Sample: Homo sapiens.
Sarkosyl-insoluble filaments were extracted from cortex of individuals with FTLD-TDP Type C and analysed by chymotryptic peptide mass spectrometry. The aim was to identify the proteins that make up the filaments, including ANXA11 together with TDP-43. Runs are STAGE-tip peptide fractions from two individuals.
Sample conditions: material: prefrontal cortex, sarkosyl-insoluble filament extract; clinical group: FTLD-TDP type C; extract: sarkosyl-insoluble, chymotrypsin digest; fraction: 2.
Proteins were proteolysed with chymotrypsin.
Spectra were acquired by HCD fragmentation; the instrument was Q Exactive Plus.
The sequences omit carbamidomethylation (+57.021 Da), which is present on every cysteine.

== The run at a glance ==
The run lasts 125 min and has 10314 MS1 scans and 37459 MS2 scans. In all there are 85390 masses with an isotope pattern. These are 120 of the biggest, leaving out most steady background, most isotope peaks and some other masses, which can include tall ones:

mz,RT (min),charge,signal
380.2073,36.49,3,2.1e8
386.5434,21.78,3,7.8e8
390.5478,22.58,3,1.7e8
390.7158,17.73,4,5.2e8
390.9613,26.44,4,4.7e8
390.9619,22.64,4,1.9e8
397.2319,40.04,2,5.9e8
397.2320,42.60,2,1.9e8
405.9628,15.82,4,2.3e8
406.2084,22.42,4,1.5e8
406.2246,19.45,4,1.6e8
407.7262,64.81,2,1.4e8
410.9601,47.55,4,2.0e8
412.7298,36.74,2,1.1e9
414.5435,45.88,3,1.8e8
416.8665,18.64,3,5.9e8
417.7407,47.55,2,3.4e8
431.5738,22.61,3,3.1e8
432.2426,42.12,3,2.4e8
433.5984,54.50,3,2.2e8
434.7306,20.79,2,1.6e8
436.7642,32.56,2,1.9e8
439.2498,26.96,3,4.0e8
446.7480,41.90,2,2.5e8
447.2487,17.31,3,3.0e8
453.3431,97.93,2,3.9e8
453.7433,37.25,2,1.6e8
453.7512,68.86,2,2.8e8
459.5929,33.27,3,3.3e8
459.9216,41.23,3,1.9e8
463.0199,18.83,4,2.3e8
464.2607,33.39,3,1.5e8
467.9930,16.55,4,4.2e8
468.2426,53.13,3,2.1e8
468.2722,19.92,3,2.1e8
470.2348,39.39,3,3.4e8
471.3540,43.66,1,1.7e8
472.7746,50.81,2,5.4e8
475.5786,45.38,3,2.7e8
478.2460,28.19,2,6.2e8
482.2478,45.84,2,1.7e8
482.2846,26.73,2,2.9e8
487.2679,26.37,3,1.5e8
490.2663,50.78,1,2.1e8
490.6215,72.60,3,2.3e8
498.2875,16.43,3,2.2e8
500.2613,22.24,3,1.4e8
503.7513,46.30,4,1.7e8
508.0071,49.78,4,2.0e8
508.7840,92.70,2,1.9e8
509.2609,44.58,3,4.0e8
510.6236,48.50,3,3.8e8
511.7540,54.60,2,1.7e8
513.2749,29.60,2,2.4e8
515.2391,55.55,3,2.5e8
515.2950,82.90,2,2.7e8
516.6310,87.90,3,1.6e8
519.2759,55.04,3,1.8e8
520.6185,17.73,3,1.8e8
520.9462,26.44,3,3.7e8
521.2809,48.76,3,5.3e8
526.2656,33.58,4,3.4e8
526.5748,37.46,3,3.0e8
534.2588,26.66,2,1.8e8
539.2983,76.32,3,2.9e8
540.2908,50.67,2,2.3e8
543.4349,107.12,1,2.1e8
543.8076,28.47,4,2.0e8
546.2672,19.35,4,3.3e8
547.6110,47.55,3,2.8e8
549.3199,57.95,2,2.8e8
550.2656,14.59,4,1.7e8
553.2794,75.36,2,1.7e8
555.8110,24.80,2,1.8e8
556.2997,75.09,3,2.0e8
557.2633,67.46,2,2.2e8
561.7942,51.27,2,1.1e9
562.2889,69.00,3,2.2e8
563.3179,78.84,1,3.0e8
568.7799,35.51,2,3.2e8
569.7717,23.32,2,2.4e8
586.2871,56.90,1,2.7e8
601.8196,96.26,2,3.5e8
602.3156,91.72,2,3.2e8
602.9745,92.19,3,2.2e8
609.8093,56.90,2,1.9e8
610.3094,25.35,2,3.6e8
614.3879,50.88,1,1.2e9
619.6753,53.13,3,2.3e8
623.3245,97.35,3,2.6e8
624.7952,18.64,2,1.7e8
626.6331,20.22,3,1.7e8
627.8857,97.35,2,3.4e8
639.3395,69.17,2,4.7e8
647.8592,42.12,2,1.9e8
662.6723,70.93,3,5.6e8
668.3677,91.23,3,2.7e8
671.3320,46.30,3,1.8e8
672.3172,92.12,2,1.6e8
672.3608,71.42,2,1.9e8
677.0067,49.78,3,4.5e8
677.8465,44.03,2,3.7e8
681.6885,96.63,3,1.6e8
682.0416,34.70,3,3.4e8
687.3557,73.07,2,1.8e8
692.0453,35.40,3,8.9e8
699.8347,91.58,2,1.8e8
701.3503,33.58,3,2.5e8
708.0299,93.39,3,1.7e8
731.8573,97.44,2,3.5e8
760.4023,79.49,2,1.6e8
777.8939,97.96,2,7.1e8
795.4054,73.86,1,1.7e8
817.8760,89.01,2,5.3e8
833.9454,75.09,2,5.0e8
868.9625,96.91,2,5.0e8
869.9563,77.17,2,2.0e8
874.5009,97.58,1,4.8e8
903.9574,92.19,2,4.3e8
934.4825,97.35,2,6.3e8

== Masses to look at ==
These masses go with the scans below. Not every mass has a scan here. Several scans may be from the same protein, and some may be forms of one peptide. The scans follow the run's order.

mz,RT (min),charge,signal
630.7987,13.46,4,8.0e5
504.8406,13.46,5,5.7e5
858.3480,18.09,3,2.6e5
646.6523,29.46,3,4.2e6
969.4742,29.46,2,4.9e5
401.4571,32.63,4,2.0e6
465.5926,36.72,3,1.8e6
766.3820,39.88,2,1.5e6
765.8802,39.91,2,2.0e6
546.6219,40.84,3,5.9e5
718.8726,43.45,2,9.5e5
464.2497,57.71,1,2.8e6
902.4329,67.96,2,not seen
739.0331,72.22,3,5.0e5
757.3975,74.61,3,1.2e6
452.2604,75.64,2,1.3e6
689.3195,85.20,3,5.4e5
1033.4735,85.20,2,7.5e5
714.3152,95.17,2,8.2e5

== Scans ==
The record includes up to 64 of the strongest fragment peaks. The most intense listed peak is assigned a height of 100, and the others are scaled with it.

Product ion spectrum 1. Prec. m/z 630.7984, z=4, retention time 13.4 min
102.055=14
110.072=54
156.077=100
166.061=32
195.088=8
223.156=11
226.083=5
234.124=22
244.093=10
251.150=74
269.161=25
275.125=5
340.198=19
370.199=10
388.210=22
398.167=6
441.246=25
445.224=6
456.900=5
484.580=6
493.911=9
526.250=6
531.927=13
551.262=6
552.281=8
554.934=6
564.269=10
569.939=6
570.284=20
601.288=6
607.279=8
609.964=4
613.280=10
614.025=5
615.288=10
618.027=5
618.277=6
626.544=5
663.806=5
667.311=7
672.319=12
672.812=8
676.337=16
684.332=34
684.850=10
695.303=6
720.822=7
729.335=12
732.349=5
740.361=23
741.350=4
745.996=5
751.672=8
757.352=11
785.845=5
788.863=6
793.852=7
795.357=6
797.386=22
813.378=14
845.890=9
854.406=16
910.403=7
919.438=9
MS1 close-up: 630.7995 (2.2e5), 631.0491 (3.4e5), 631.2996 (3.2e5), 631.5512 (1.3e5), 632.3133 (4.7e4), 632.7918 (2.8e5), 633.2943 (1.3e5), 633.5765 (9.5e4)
Peaks accounted for:
156.077 → y1
269.161 → y2
340.198 → y3
441.246 → y4
570.284 → y5
684.332 → y6
813.378 → y7
757.352 → y20^3
251.150 → b2
388.210 → b3
370.199 → b10^3
676.337 → b12^2
740.361 → b13^2
493.911 → b13^3
797.386 → b14^2
531.927 → b14^3
854.406 → b15^2
569.939 → b15^3
552.281 → y5-H2O
667.311 → y6-NH3
795.357 → y7-H2O
845.890 → b15-NH3^2
223.156 → a2
626.544 → prec-NH3^4
195.088 → internal HG
226.083 → internal NE-H2O
244.093 → internal NE
275.125 → internal HH
102.055 → immonium E
110.072 → immonium H
Top hit: IHHGPSHSRVNEQNNENETALH
Posterior probability: 99%
Protein: Ankyrin repeat and sterile alpha motif domain-containing protein 1B (ANKS1B, Q7Z6G8)

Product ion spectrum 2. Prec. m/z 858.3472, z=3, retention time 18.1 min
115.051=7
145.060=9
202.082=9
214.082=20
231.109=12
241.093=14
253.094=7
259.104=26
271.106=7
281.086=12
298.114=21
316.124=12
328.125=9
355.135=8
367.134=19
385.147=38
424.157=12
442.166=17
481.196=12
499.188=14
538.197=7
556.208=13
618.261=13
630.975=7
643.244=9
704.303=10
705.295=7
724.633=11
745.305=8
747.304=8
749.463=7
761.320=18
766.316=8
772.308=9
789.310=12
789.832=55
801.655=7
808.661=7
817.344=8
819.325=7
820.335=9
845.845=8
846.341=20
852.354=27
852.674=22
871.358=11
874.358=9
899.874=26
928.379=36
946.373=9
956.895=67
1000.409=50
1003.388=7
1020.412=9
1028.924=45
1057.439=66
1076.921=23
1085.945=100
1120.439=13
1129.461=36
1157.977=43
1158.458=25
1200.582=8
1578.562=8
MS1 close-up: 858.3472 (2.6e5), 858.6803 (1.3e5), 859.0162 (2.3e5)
Peaks accounted for:
481.196 → y6
618.261 → y7
705.295 → y8
819.325 → y10
1020.412 → y13
704.303 → y17^2
761.320 → y19^2
789.832 → y20^2
871.358 → y21^2
899.874 → y22^2
928.379 → y23^2
956.895 → y24^2
1000.409 → y25^2
1028.924 → y26^2
1057.439 → y27^2
1085.945 → y28^2
1129.461 → y29^2
1157.977 → y30^2
820.335 → y32^3
115.051 → b2
259.104 → b4
316.124 → b5
1076.921 → y28-H2O^2
1120.439 → y29-H2O^2
241.093 → b4-H2O
298.114 → b5-H2O
385.147 → b6-H2O
442.166 → b7-H2O
499.188 → b8-H2O
556.208 → b9-H2O
643.244 → b10-H2O
231.109 → a4
852.354 → prec-H2O^3
852.674 → prec-NH3^3
145.060 → internal GS
202.082 → internal GGS
Top hit: GGGSGSGGGSGGGYGGGSGSRGGSGGSHGGGSGF
Posterior probability: 99%
Protein: Keratin, type I cytoskeletal 9 (KRT9, P35527) (or a close relative), a common contaminant

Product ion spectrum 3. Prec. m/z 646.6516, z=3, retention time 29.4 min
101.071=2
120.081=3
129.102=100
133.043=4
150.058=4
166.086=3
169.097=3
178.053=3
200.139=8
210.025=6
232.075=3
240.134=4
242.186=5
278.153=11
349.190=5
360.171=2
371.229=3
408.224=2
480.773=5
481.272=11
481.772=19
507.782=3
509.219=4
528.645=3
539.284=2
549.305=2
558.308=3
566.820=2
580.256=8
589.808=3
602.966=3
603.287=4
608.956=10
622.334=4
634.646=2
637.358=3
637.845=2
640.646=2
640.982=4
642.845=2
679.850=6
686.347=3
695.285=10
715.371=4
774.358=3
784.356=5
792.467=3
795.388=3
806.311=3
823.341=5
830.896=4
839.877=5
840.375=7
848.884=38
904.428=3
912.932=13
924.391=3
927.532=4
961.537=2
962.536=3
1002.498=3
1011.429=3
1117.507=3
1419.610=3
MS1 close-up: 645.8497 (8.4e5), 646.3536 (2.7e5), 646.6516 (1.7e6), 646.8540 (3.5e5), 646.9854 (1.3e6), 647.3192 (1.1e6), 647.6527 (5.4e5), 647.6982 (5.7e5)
Peaks accounted for:
150.058 → y1
278.153 → y2
349.190 → y3
509.219 → y4
580.256 → y5
695.285 → y6
823.341 → y7
924.391 → y8
1011.429 → y9
784.356 → y14^2
848.884 → y15^2
912.932 → y16^2
608.956 → y16^3
242.186 → b2
371.229 → b3
927.532 → b8
507.782 → b9^2
558.308 → b10^2
622.334 → b11^2
679.850 → b12^2
715.371 → b13^2
795.388 → b14^2
830.896 → b15^2
806.311 → y7-NH3
839.877 → y15-H2O^2
840.375 → y15-NH3^2
904.428 → y16-NH3^2
549.305 → b10-H2O^2
640.646 → prec-H2O^3
640.982 → prec-NH3^3
200.139 → internal AK
232.075 → internal AC
360.171 → internal CAK
101.071 → immonium Q
133.043 → immonium C(cam)
Top hit: IKELRGTESTQDACAKM
Posterior probability: 99%
Protein: Ankyrin repeat and sterile alpha motif domain-containing protein 1B (ANKS1B, Q7Z6G8)

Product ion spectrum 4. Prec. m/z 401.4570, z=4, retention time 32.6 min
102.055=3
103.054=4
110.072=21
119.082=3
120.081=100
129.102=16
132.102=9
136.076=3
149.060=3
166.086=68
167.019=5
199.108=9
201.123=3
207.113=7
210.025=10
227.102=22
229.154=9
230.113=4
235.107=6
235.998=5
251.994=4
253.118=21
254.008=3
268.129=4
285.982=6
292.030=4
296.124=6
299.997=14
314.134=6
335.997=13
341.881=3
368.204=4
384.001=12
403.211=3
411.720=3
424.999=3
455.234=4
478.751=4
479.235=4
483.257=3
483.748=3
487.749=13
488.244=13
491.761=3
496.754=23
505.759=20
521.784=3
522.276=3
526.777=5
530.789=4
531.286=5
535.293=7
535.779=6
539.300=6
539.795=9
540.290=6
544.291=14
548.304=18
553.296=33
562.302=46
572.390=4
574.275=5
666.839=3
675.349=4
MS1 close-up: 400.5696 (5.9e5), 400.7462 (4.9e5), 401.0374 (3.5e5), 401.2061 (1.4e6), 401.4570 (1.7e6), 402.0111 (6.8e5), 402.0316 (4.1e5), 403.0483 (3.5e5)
Peaks accounted for:
166.086 → y1
253.118 → y2
368.204 → b7^2
411.720 → b8^2
455.234 → b9^2
505.759 → b10^2
562.302 → b11^2
675.349 → b13^2
235.107 → y2-H2O
496.754 → b10-H2O^2
553.296 → b11-H2O^2
666.839 → b13-NH3^2
199.108 → internal PE-CO
227.102 → internal PE
296.124 → internal PES-H2O
314.134 → internal PES
102.055 → immonium E
110.072 → immonium H
120.081 → immonium F
Top hit: QARKGGHSSTLPESF picked at isotope +1
Posterior probability: 99%
Protein: Ankyrin repeat and sterile alpha motif domain-containing protein 1B (ANKS1B, Q7Z6G8)

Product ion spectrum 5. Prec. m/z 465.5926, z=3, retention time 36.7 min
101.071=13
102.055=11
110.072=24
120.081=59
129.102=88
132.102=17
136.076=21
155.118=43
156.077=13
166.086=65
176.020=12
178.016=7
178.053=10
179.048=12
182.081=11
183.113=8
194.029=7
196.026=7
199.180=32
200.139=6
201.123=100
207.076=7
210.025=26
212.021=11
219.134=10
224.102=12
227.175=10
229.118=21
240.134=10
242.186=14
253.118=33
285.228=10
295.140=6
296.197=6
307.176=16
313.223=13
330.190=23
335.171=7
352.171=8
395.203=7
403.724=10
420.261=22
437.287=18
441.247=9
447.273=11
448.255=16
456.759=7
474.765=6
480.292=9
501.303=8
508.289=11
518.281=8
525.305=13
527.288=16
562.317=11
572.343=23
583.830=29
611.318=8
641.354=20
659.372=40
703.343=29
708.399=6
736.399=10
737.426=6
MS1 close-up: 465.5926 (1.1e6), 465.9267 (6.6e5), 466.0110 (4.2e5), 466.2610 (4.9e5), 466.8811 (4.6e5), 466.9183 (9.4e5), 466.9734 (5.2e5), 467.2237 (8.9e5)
Peaks accounted for:
132.102 → y1
219.134 → y2
562.317 → y5
659.372 → y6
330.190 → y6^2
527.288 → y9^2
583.830 → y10^2
229.118 → b2
736.399 → b6
518.281 → y9-H2O^2
201.123 → a2
708.399 → a6
395.203 → internal KEH
441.247 → internal PSQK
508.289 → internal LKEH
101.071 → immonium Q
102.055 → immonium E
110.072 → immonium H
Top hit: DILKEHPSQKSL
Posterior probability: 99%
Protein: Ankyrin repeat and sterile alpha motif domain-containing protein 1B (ANKS1B, Q7Z6G8)

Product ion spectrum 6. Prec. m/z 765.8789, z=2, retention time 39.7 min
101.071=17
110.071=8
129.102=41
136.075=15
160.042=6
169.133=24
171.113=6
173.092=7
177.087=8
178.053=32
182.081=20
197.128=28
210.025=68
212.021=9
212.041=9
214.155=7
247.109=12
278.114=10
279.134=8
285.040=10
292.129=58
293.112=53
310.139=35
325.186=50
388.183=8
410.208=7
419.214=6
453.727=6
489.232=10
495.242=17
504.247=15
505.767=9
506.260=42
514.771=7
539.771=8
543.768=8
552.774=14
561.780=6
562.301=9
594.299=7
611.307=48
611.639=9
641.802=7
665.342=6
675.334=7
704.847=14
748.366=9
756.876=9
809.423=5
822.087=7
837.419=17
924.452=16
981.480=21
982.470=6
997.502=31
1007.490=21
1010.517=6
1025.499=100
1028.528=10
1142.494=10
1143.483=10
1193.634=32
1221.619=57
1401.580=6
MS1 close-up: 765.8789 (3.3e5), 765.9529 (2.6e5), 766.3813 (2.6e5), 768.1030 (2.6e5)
Peaks accounted for:
182.081 → y1
310.139 → y2
506.260 → y4
594.299 → b5
665.342 → b6
837.419 → b8
419.214 → b8^2
924.452 → b9
1025.499 → b10
561.780 → b11^2
1221.619 → b12
292.129 → y2-H2O
293.112 → y2-NH3
489.232 → y4-NH3
748.366 → b7-H2O
410.208 → b8-H2O^2
453.727 → b9-H2O^2
1007.490 → b10-H2O
504.247 → b10-H2O^2
552.774 → b11-H2O^2
809.423 → a8
997.502 → a10
756.876 → prec-H2O^2
169.133 → internal PV-CO
173.092 → internal AT
197.128 → internal PV
325.186 → internal PVQ
101.071 → immonium Q
136.075 → immonium Y
Top hit: RPPNEATASTPVQY
Posterior probability: 99%
Protein: Ankyrin repeat and sterile alpha motif domain-containing protein 1B (ANKS1B, Q7Z6G8)

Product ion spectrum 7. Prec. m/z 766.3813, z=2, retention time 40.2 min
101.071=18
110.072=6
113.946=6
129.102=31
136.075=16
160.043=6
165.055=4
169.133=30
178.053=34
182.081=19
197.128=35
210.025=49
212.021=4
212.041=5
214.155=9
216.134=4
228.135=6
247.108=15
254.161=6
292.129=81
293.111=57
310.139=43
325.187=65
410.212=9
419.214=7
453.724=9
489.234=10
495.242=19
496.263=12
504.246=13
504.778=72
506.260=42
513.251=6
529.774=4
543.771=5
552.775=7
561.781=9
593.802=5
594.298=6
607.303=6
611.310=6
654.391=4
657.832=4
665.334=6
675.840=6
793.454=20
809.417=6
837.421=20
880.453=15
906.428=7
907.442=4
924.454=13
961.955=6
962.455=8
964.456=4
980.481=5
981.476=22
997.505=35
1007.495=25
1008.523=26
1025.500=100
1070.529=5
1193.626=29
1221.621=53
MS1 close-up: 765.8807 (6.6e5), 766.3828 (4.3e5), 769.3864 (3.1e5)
Peaks accounted for:
182.081 → y1
310.139 → y2
506.260 → y4
607.303 → y5
254.161 → b2
594.298 → b5
665.334 → b6
837.421 → b8
419.214 → b8^2
924.454 → b9
1025.500 → b10
513.251 → b10^2
561.781 → b11^2
1221.621 → b12
611.310 → b12^2
292.129 → y2-H2O
293.111 → y2-NH3
489.234 → y4-NH3
410.212 → b8-H2O^2
453.724 → b9-H2O^2
1007.495 → b10-H2O
504.246 → b10-H2O^2
552.775 → b11-H2O^2
997.505 → a10
1193.626 → a12
169.133 → internal PV-CO
197.128 → internal PV
228.135 → internal VQ
325.187 → internal PVQ
101.071 → immonium Q
136.075 → immonium Y
Top hit: RPPNEATASTPVQY picked at isotope +1
Posterior probability: 99%
Protein: Ankyrin repeat and sterile alpha motif domain-containing protein 1B (ANKS1B, Q7Z6G8)

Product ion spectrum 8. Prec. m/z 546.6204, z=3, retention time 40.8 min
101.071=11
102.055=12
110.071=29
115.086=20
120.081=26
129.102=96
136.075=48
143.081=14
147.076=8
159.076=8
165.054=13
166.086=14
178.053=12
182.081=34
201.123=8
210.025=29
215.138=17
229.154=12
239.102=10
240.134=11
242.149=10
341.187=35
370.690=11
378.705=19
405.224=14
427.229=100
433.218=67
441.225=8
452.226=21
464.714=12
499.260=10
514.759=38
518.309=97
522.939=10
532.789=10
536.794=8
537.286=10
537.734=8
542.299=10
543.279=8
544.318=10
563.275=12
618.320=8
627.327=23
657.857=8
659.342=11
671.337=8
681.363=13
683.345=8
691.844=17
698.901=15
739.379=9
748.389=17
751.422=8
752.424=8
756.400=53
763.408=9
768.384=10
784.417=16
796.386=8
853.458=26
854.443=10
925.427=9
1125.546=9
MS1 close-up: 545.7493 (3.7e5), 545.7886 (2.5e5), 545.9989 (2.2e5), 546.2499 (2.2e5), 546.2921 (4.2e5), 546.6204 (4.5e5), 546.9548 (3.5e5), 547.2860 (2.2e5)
Peaks accounted for:
182.081 → y1
452.226 → y3
681.363 → y5
341.187 → y5^2
796.386 → y6
925.427 → y7
1125.546 → y9
563.275 → y9^2
627.327 → y10^2
691.844 → y11^2
748.389 → y12^2
499.260 → y12^3
522.939 → y13^3
143.081 → b2
618.320 → y10-H2O^2
683.345 → y11-NH3^2
739.379 → y12-H2O^2
115.086 → a2
102.055 → immonium E
136.075 → immonium Y
Top hit: AALEKSLEDTKNRY
Posterior probability: 99%
Protein: Keratin, type I cytoskeletal 9 (KRT9, P35527) (or a close relative), a common contaminant

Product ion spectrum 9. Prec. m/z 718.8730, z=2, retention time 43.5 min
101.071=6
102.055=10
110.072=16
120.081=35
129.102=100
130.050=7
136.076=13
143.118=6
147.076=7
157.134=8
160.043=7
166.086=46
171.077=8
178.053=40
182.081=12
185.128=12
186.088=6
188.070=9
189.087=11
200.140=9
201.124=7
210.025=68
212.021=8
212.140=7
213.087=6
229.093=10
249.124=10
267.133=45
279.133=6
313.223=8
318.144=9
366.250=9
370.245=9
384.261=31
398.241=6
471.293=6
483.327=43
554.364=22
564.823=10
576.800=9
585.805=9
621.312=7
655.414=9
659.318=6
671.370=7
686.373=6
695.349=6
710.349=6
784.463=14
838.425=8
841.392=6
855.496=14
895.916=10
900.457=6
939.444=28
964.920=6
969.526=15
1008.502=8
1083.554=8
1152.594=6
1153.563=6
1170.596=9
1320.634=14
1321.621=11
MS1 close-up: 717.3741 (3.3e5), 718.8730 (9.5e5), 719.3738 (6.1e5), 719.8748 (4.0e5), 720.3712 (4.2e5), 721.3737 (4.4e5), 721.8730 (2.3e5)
Peaks accounted for:
166.086 → y1
267.133 → y2
185.128 → b2
313.223 → b3
384.261 → b4
483.327 → b5
554.364 → b6
655.414 → b7
784.463 → b8
855.496 → b9
969.526 → b10
1170.596 → b12
585.805 → b12^2
249.124 → y2-H2O
366.250 → b4-H2O
1152.594 → b12-H2O
576.800 → b12-H2O^2
157.134 → a2
710.349 → prec-NH3^2
370.245 → internal AKAV
102.055 → immonium E
120.081 → immonium F
Top hit: LAKAVATEANNSTF
Posterior probability: 99%
Protein: Vacuolar protein sorting-associated protein 4A (VPS4A, Q9UN37) (or a close relative)

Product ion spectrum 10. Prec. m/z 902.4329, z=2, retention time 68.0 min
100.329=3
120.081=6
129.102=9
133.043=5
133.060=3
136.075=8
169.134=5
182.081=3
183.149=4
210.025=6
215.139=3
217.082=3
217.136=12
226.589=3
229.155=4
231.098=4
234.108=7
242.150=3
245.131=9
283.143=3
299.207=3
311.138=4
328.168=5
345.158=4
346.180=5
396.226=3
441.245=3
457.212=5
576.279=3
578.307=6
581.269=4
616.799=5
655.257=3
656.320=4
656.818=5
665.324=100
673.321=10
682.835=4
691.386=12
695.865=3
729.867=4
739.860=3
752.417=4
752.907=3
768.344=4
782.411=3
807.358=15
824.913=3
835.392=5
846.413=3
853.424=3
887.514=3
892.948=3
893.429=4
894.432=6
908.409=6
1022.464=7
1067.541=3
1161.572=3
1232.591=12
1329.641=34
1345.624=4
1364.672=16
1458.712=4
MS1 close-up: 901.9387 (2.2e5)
Peaks accounted for:
182.081 → y1
581.269 → y4
807.358 → y6
908.409 → y7
1022.464 → y8
1232.591 → y10
616.799 → y10^2
1329.641 → y11
665.324 → y11^2
245.131 → b2
346.180 → b3
782.411 → b7
656.320 → y11-H2O^2
656.818 → y11-NH3^2
328.168 → b3-H2O
457.212 → b4-H2O
217.136 → a2
893.429 → prec-H2O^2
231.098 → internal TE
136.075 → immonium Y
Top hit: LMTEPPLNTPENREY
Posterior probability: 99%
Protein: Actin-related protein 3B (ACTR3B, Q9P1U1)

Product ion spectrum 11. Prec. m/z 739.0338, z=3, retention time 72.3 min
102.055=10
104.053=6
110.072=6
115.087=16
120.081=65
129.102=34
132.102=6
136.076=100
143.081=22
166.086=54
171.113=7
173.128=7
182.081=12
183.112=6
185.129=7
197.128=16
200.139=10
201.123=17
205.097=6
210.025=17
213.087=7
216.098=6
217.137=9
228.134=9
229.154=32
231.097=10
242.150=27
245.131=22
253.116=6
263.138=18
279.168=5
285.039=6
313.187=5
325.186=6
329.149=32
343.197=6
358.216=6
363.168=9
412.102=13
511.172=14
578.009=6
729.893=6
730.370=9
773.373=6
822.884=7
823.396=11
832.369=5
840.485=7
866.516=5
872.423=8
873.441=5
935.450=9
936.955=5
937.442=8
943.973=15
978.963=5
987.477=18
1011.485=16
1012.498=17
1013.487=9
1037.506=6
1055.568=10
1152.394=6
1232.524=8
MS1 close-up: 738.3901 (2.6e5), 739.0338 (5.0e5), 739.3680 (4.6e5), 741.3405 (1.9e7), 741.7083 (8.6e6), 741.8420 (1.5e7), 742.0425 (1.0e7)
Peaks accounted for:
166.086 → y1
329.149 → y2
822.884 → y14^2
872.423 → y15^2
936.955 → y16^2
987.477 → y17^2
143.081 → b2
242.150 → b3
343.197 → b4
840.485 → b8
1055.568 → b10
943.973 → b18^2
978.963 → y17-NH3^2
325.186 → b4-H2O
935.450 → b18-NH3^2
115.087 → a2
171.113 → internal AV
173.128 → internal VT-CO
183.112 → internal VT-H2O
201.123 → internal VT
213.087 → internal TE-H2O
216.098 → internal SQ
231.097 → internal TE
102.055 → immonium E
120.081 → immonium F
136.076 → immonium Y
Top hit: AAVTEVIRSQGGKETETEYF
Posterior probability: 90%
Protein: RRP12-like protein (RRP12, Q5JTH9)

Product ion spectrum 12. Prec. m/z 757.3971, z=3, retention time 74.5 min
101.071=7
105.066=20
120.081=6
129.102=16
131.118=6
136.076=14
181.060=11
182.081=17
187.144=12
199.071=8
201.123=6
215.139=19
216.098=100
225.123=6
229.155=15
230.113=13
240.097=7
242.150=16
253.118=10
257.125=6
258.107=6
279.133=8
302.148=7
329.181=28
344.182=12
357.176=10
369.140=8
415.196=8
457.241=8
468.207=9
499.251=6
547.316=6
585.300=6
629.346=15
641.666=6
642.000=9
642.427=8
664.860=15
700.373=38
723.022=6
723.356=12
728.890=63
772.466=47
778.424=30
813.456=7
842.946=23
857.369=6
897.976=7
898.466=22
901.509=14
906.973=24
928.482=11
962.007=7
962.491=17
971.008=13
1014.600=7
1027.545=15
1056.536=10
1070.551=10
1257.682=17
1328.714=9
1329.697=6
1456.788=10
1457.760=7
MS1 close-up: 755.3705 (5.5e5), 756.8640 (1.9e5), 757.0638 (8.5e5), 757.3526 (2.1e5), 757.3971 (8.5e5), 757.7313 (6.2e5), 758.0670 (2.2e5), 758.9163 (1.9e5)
Peaks accounted for:
547.316 → y5
772.466 → y7
901.509 → y8
1014.600 → y9
1257.682 → y12
629.346 → y12^2
1328.714 → y13
664.860 → y13^2
700.373 → y14^2
1456.788 → y15
728.890 → y15^2
778.424 → y16^2
842.946 → y17^2
906.973 → y18^2
971.008 → y19^2
1027.545 → y20^2
216.098 → b2
329.181 → b3
457.241 → b4
585.300 → b5
201.123 → y2-H2O
897.976 → y18-H2O^2
898.466 → y18-NH3^2
962.007 → y19-H2O^2
962.491 → y19-NH3^2
199.071 → b2-NH3
230.113 → internal QE-CO
240.097 → internal QE-H2O
242.150 → internal QL
257.125 → internal QQ
258.107 → internal QE
357.176 → internal QEV
499.251 → internal LQQE
101.071 → immonium Q
Top hit: SQLQQEVGAAGGELEPKTRASL picked at isotope +1
Posterior probability: 99%
Protein: Signal transducer and activator of transcription 6 (STAT6, P42226)

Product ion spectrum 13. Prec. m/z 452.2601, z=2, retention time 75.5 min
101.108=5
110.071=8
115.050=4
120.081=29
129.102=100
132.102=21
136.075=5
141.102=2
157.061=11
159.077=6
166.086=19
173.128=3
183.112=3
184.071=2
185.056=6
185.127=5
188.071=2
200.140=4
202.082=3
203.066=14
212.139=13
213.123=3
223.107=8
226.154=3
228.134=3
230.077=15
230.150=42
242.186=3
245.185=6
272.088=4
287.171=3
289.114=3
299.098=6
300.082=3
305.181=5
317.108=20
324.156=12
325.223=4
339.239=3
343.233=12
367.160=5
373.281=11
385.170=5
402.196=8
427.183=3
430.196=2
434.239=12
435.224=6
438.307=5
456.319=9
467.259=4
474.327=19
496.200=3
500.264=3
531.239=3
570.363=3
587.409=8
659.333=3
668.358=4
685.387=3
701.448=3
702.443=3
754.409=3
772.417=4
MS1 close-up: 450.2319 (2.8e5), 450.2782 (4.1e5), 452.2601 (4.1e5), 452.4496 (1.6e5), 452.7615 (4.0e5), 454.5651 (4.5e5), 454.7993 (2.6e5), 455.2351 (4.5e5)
Peaks accounted for:
132.102 → y1
245.185 → y2
373.281 → y3
587.409 → y5
702.443 → y6
202.082 → b2
317.108 → b3
531.239 → b5
659.333 → b6
772.417 → b7
184.071 → b2-H2O
185.056 → b2-NH3
299.098 → b3-H2O
300.082 → b3-NH3
754.409 → b7-H2O
289.114 → a3
101.108 → immonium K
Top hit: NSDTLKLL
Posterior probability: 55%
Other candidates: SDNLTKLL - 15%; SDNTLKLL - 15%

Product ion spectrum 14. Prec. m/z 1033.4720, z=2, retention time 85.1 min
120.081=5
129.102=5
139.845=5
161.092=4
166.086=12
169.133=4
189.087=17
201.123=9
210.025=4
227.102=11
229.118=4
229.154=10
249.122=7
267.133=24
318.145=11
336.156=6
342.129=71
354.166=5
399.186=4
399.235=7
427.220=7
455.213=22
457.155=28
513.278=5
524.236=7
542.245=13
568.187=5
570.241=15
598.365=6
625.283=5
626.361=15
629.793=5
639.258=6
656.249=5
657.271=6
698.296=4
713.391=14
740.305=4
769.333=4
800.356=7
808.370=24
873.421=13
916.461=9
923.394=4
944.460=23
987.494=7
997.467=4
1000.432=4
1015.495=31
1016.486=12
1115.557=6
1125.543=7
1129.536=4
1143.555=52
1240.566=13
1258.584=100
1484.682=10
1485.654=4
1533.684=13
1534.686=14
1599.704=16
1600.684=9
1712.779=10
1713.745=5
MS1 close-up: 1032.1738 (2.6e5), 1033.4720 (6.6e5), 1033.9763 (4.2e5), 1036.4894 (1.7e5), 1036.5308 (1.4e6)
Peaks accounted for:
166.086 → y1
267.133 → y2
354.166 → y3
808.370 → y7
923.394 → y8
399.235 → b3
513.278 → b4
626.361 → b5
713.391 → b6
873.421 → b7
944.460 → b8
1015.495 → b9
1143.555 → b10
1258.584 → b11
629.793 → b11^2
1484.682 → b13
1599.704 → b14
800.356 → b14^2
1712.779 → b15
249.122 → y2-H2O
336.156 → y3-H2O
1125.543 → b10-H2O
1240.566 → b11-H2O
598.365 → a5
916.461 → a8
1115.557 → a10
161.092 → internal ST-CO
189.087 → internal ST
201.123 → internal IS
227.102 → internal PE
229.118 → internal DL
342.129 → internal DPE
455.213 → internal PEDL
457.155 → internal DPED
542.245 → internal PEDLS
120.081 → immonium F
Top hit: EIRNISCAAQDPEDLSTF
Posterior probability: 90%
Protein: Ankyrin repeat and sterile alpha motif domain-containing protein 1B (ANKS1B, Q7Z6G8)

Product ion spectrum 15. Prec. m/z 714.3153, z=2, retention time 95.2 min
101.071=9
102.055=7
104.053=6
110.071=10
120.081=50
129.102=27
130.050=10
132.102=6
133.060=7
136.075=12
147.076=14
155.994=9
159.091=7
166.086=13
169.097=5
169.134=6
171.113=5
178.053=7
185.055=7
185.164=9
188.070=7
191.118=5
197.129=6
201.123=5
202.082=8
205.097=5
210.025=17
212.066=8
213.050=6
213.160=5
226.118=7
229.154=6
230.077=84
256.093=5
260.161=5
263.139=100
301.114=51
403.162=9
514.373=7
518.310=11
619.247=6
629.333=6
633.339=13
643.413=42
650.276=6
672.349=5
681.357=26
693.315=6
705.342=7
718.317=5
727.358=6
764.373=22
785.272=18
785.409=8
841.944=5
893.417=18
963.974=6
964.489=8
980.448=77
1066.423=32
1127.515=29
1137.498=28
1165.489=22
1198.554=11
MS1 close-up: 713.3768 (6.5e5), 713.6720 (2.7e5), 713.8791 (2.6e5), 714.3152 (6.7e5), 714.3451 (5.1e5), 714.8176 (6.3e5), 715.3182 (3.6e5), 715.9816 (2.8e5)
Peaks accounted for:
166.086 → y1
263.139 → y2
518.310 → y4
633.339 → y5
764.373 → y6
893.417 → y7
980.448 → y8
1127.515 → y9
1198.554 → y10
230.077 → b2
301.114 → b3
1066.423 → b9
1165.489 → b10
212.066 → b2-H2O
213.050 → b2-NH3
202.082 → a2
1137.498 → a10
169.134 → internal VP-CO
197.129 → internal VP
102.055 → immonium E
104.053 → immonium M
120.081 → immonium F
Top hit: DNAFSEMDRVPF
Posterior probability: 99%
Protein: Signal transducer and activator of transcription 6 (STAT6, P42226)

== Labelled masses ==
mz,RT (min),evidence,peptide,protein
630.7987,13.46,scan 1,IHHGPSHSRVNEQNNENETALH,ANKS1B
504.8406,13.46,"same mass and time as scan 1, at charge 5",IHHGPSHSRVNEQNNENETALH,ANKS1B
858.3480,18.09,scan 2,GGGSGSGGGSGGGYGGGSGSRGGSGGSHGGGSGF,"KRT9 (or a close relative), a contaminant"
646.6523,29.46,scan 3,IKELRGTESTQDACAKM,ANKS1B
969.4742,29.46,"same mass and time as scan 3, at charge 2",IKELRGTESTQDACAKM,ANKS1B
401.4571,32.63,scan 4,QARKGGHSSTLPESF picked at isotope +1,ANKS1B
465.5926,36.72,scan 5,DILKEHPSQKSL,ANKS1B
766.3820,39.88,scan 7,RPPNEATASTPVQY picked at isotope +1,ANKS1B
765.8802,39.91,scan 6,RPPNEATASTPVQY,ANKS1B
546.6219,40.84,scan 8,AALEKSLEDTKNRY,"KRT9 (or a close relative), a contaminant"
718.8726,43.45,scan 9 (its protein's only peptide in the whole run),LAKAVATEANNSTF,VPS4A (or a close relative) (rests on one peptide)
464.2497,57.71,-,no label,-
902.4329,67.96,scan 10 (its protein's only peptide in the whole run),LMTEPPLNTPENREY,ACTR3B (rests on one peptide)
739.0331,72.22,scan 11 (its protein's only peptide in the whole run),AAVTEVIRSQGGKETETEYF,RRP12 (rests on one peptide)
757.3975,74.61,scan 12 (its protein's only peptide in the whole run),SQLQQEVGAAGGELEPKTRASL picked at isotope +1,STAT6 (rests on one peptide)
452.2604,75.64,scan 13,NSDTLKLL (uncertain),-
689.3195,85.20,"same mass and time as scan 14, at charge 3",EIRNISCAAQDPEDLSTF,ANKS1B
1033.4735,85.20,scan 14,EIRNISCAAQDPEDLSTF,ANKS1B
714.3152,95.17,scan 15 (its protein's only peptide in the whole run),DNAFSEMDRVPF,STAT6 (rests on one peptide)

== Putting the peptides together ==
- Scans 1, 3, 4, 5, 6, 7 and 14: 6 peptides of Ankyrin repeat and sterile alpha motif domain-containing protein 1B (ANKS1B, Q7Z6G8). These scans cover residues 112-133, 264-275, 1034-1047, 1072-1088, 1129-1146 and 1191-1205 of its 1248 residues.
- Scans 2 and 8: 2 peptides of Keratin, type I cytoskeletal 9 (KRT9, P35527), a common contaminant. These scans cover residues 392-405 and 559-592 of its 623 residues.
- Scans 12 and 15: 2 peptides of Signal transducer and activator of transcription 6 (STAT6, P42226). These scans cover residues 236-257 and 429-440 of its 847 residues.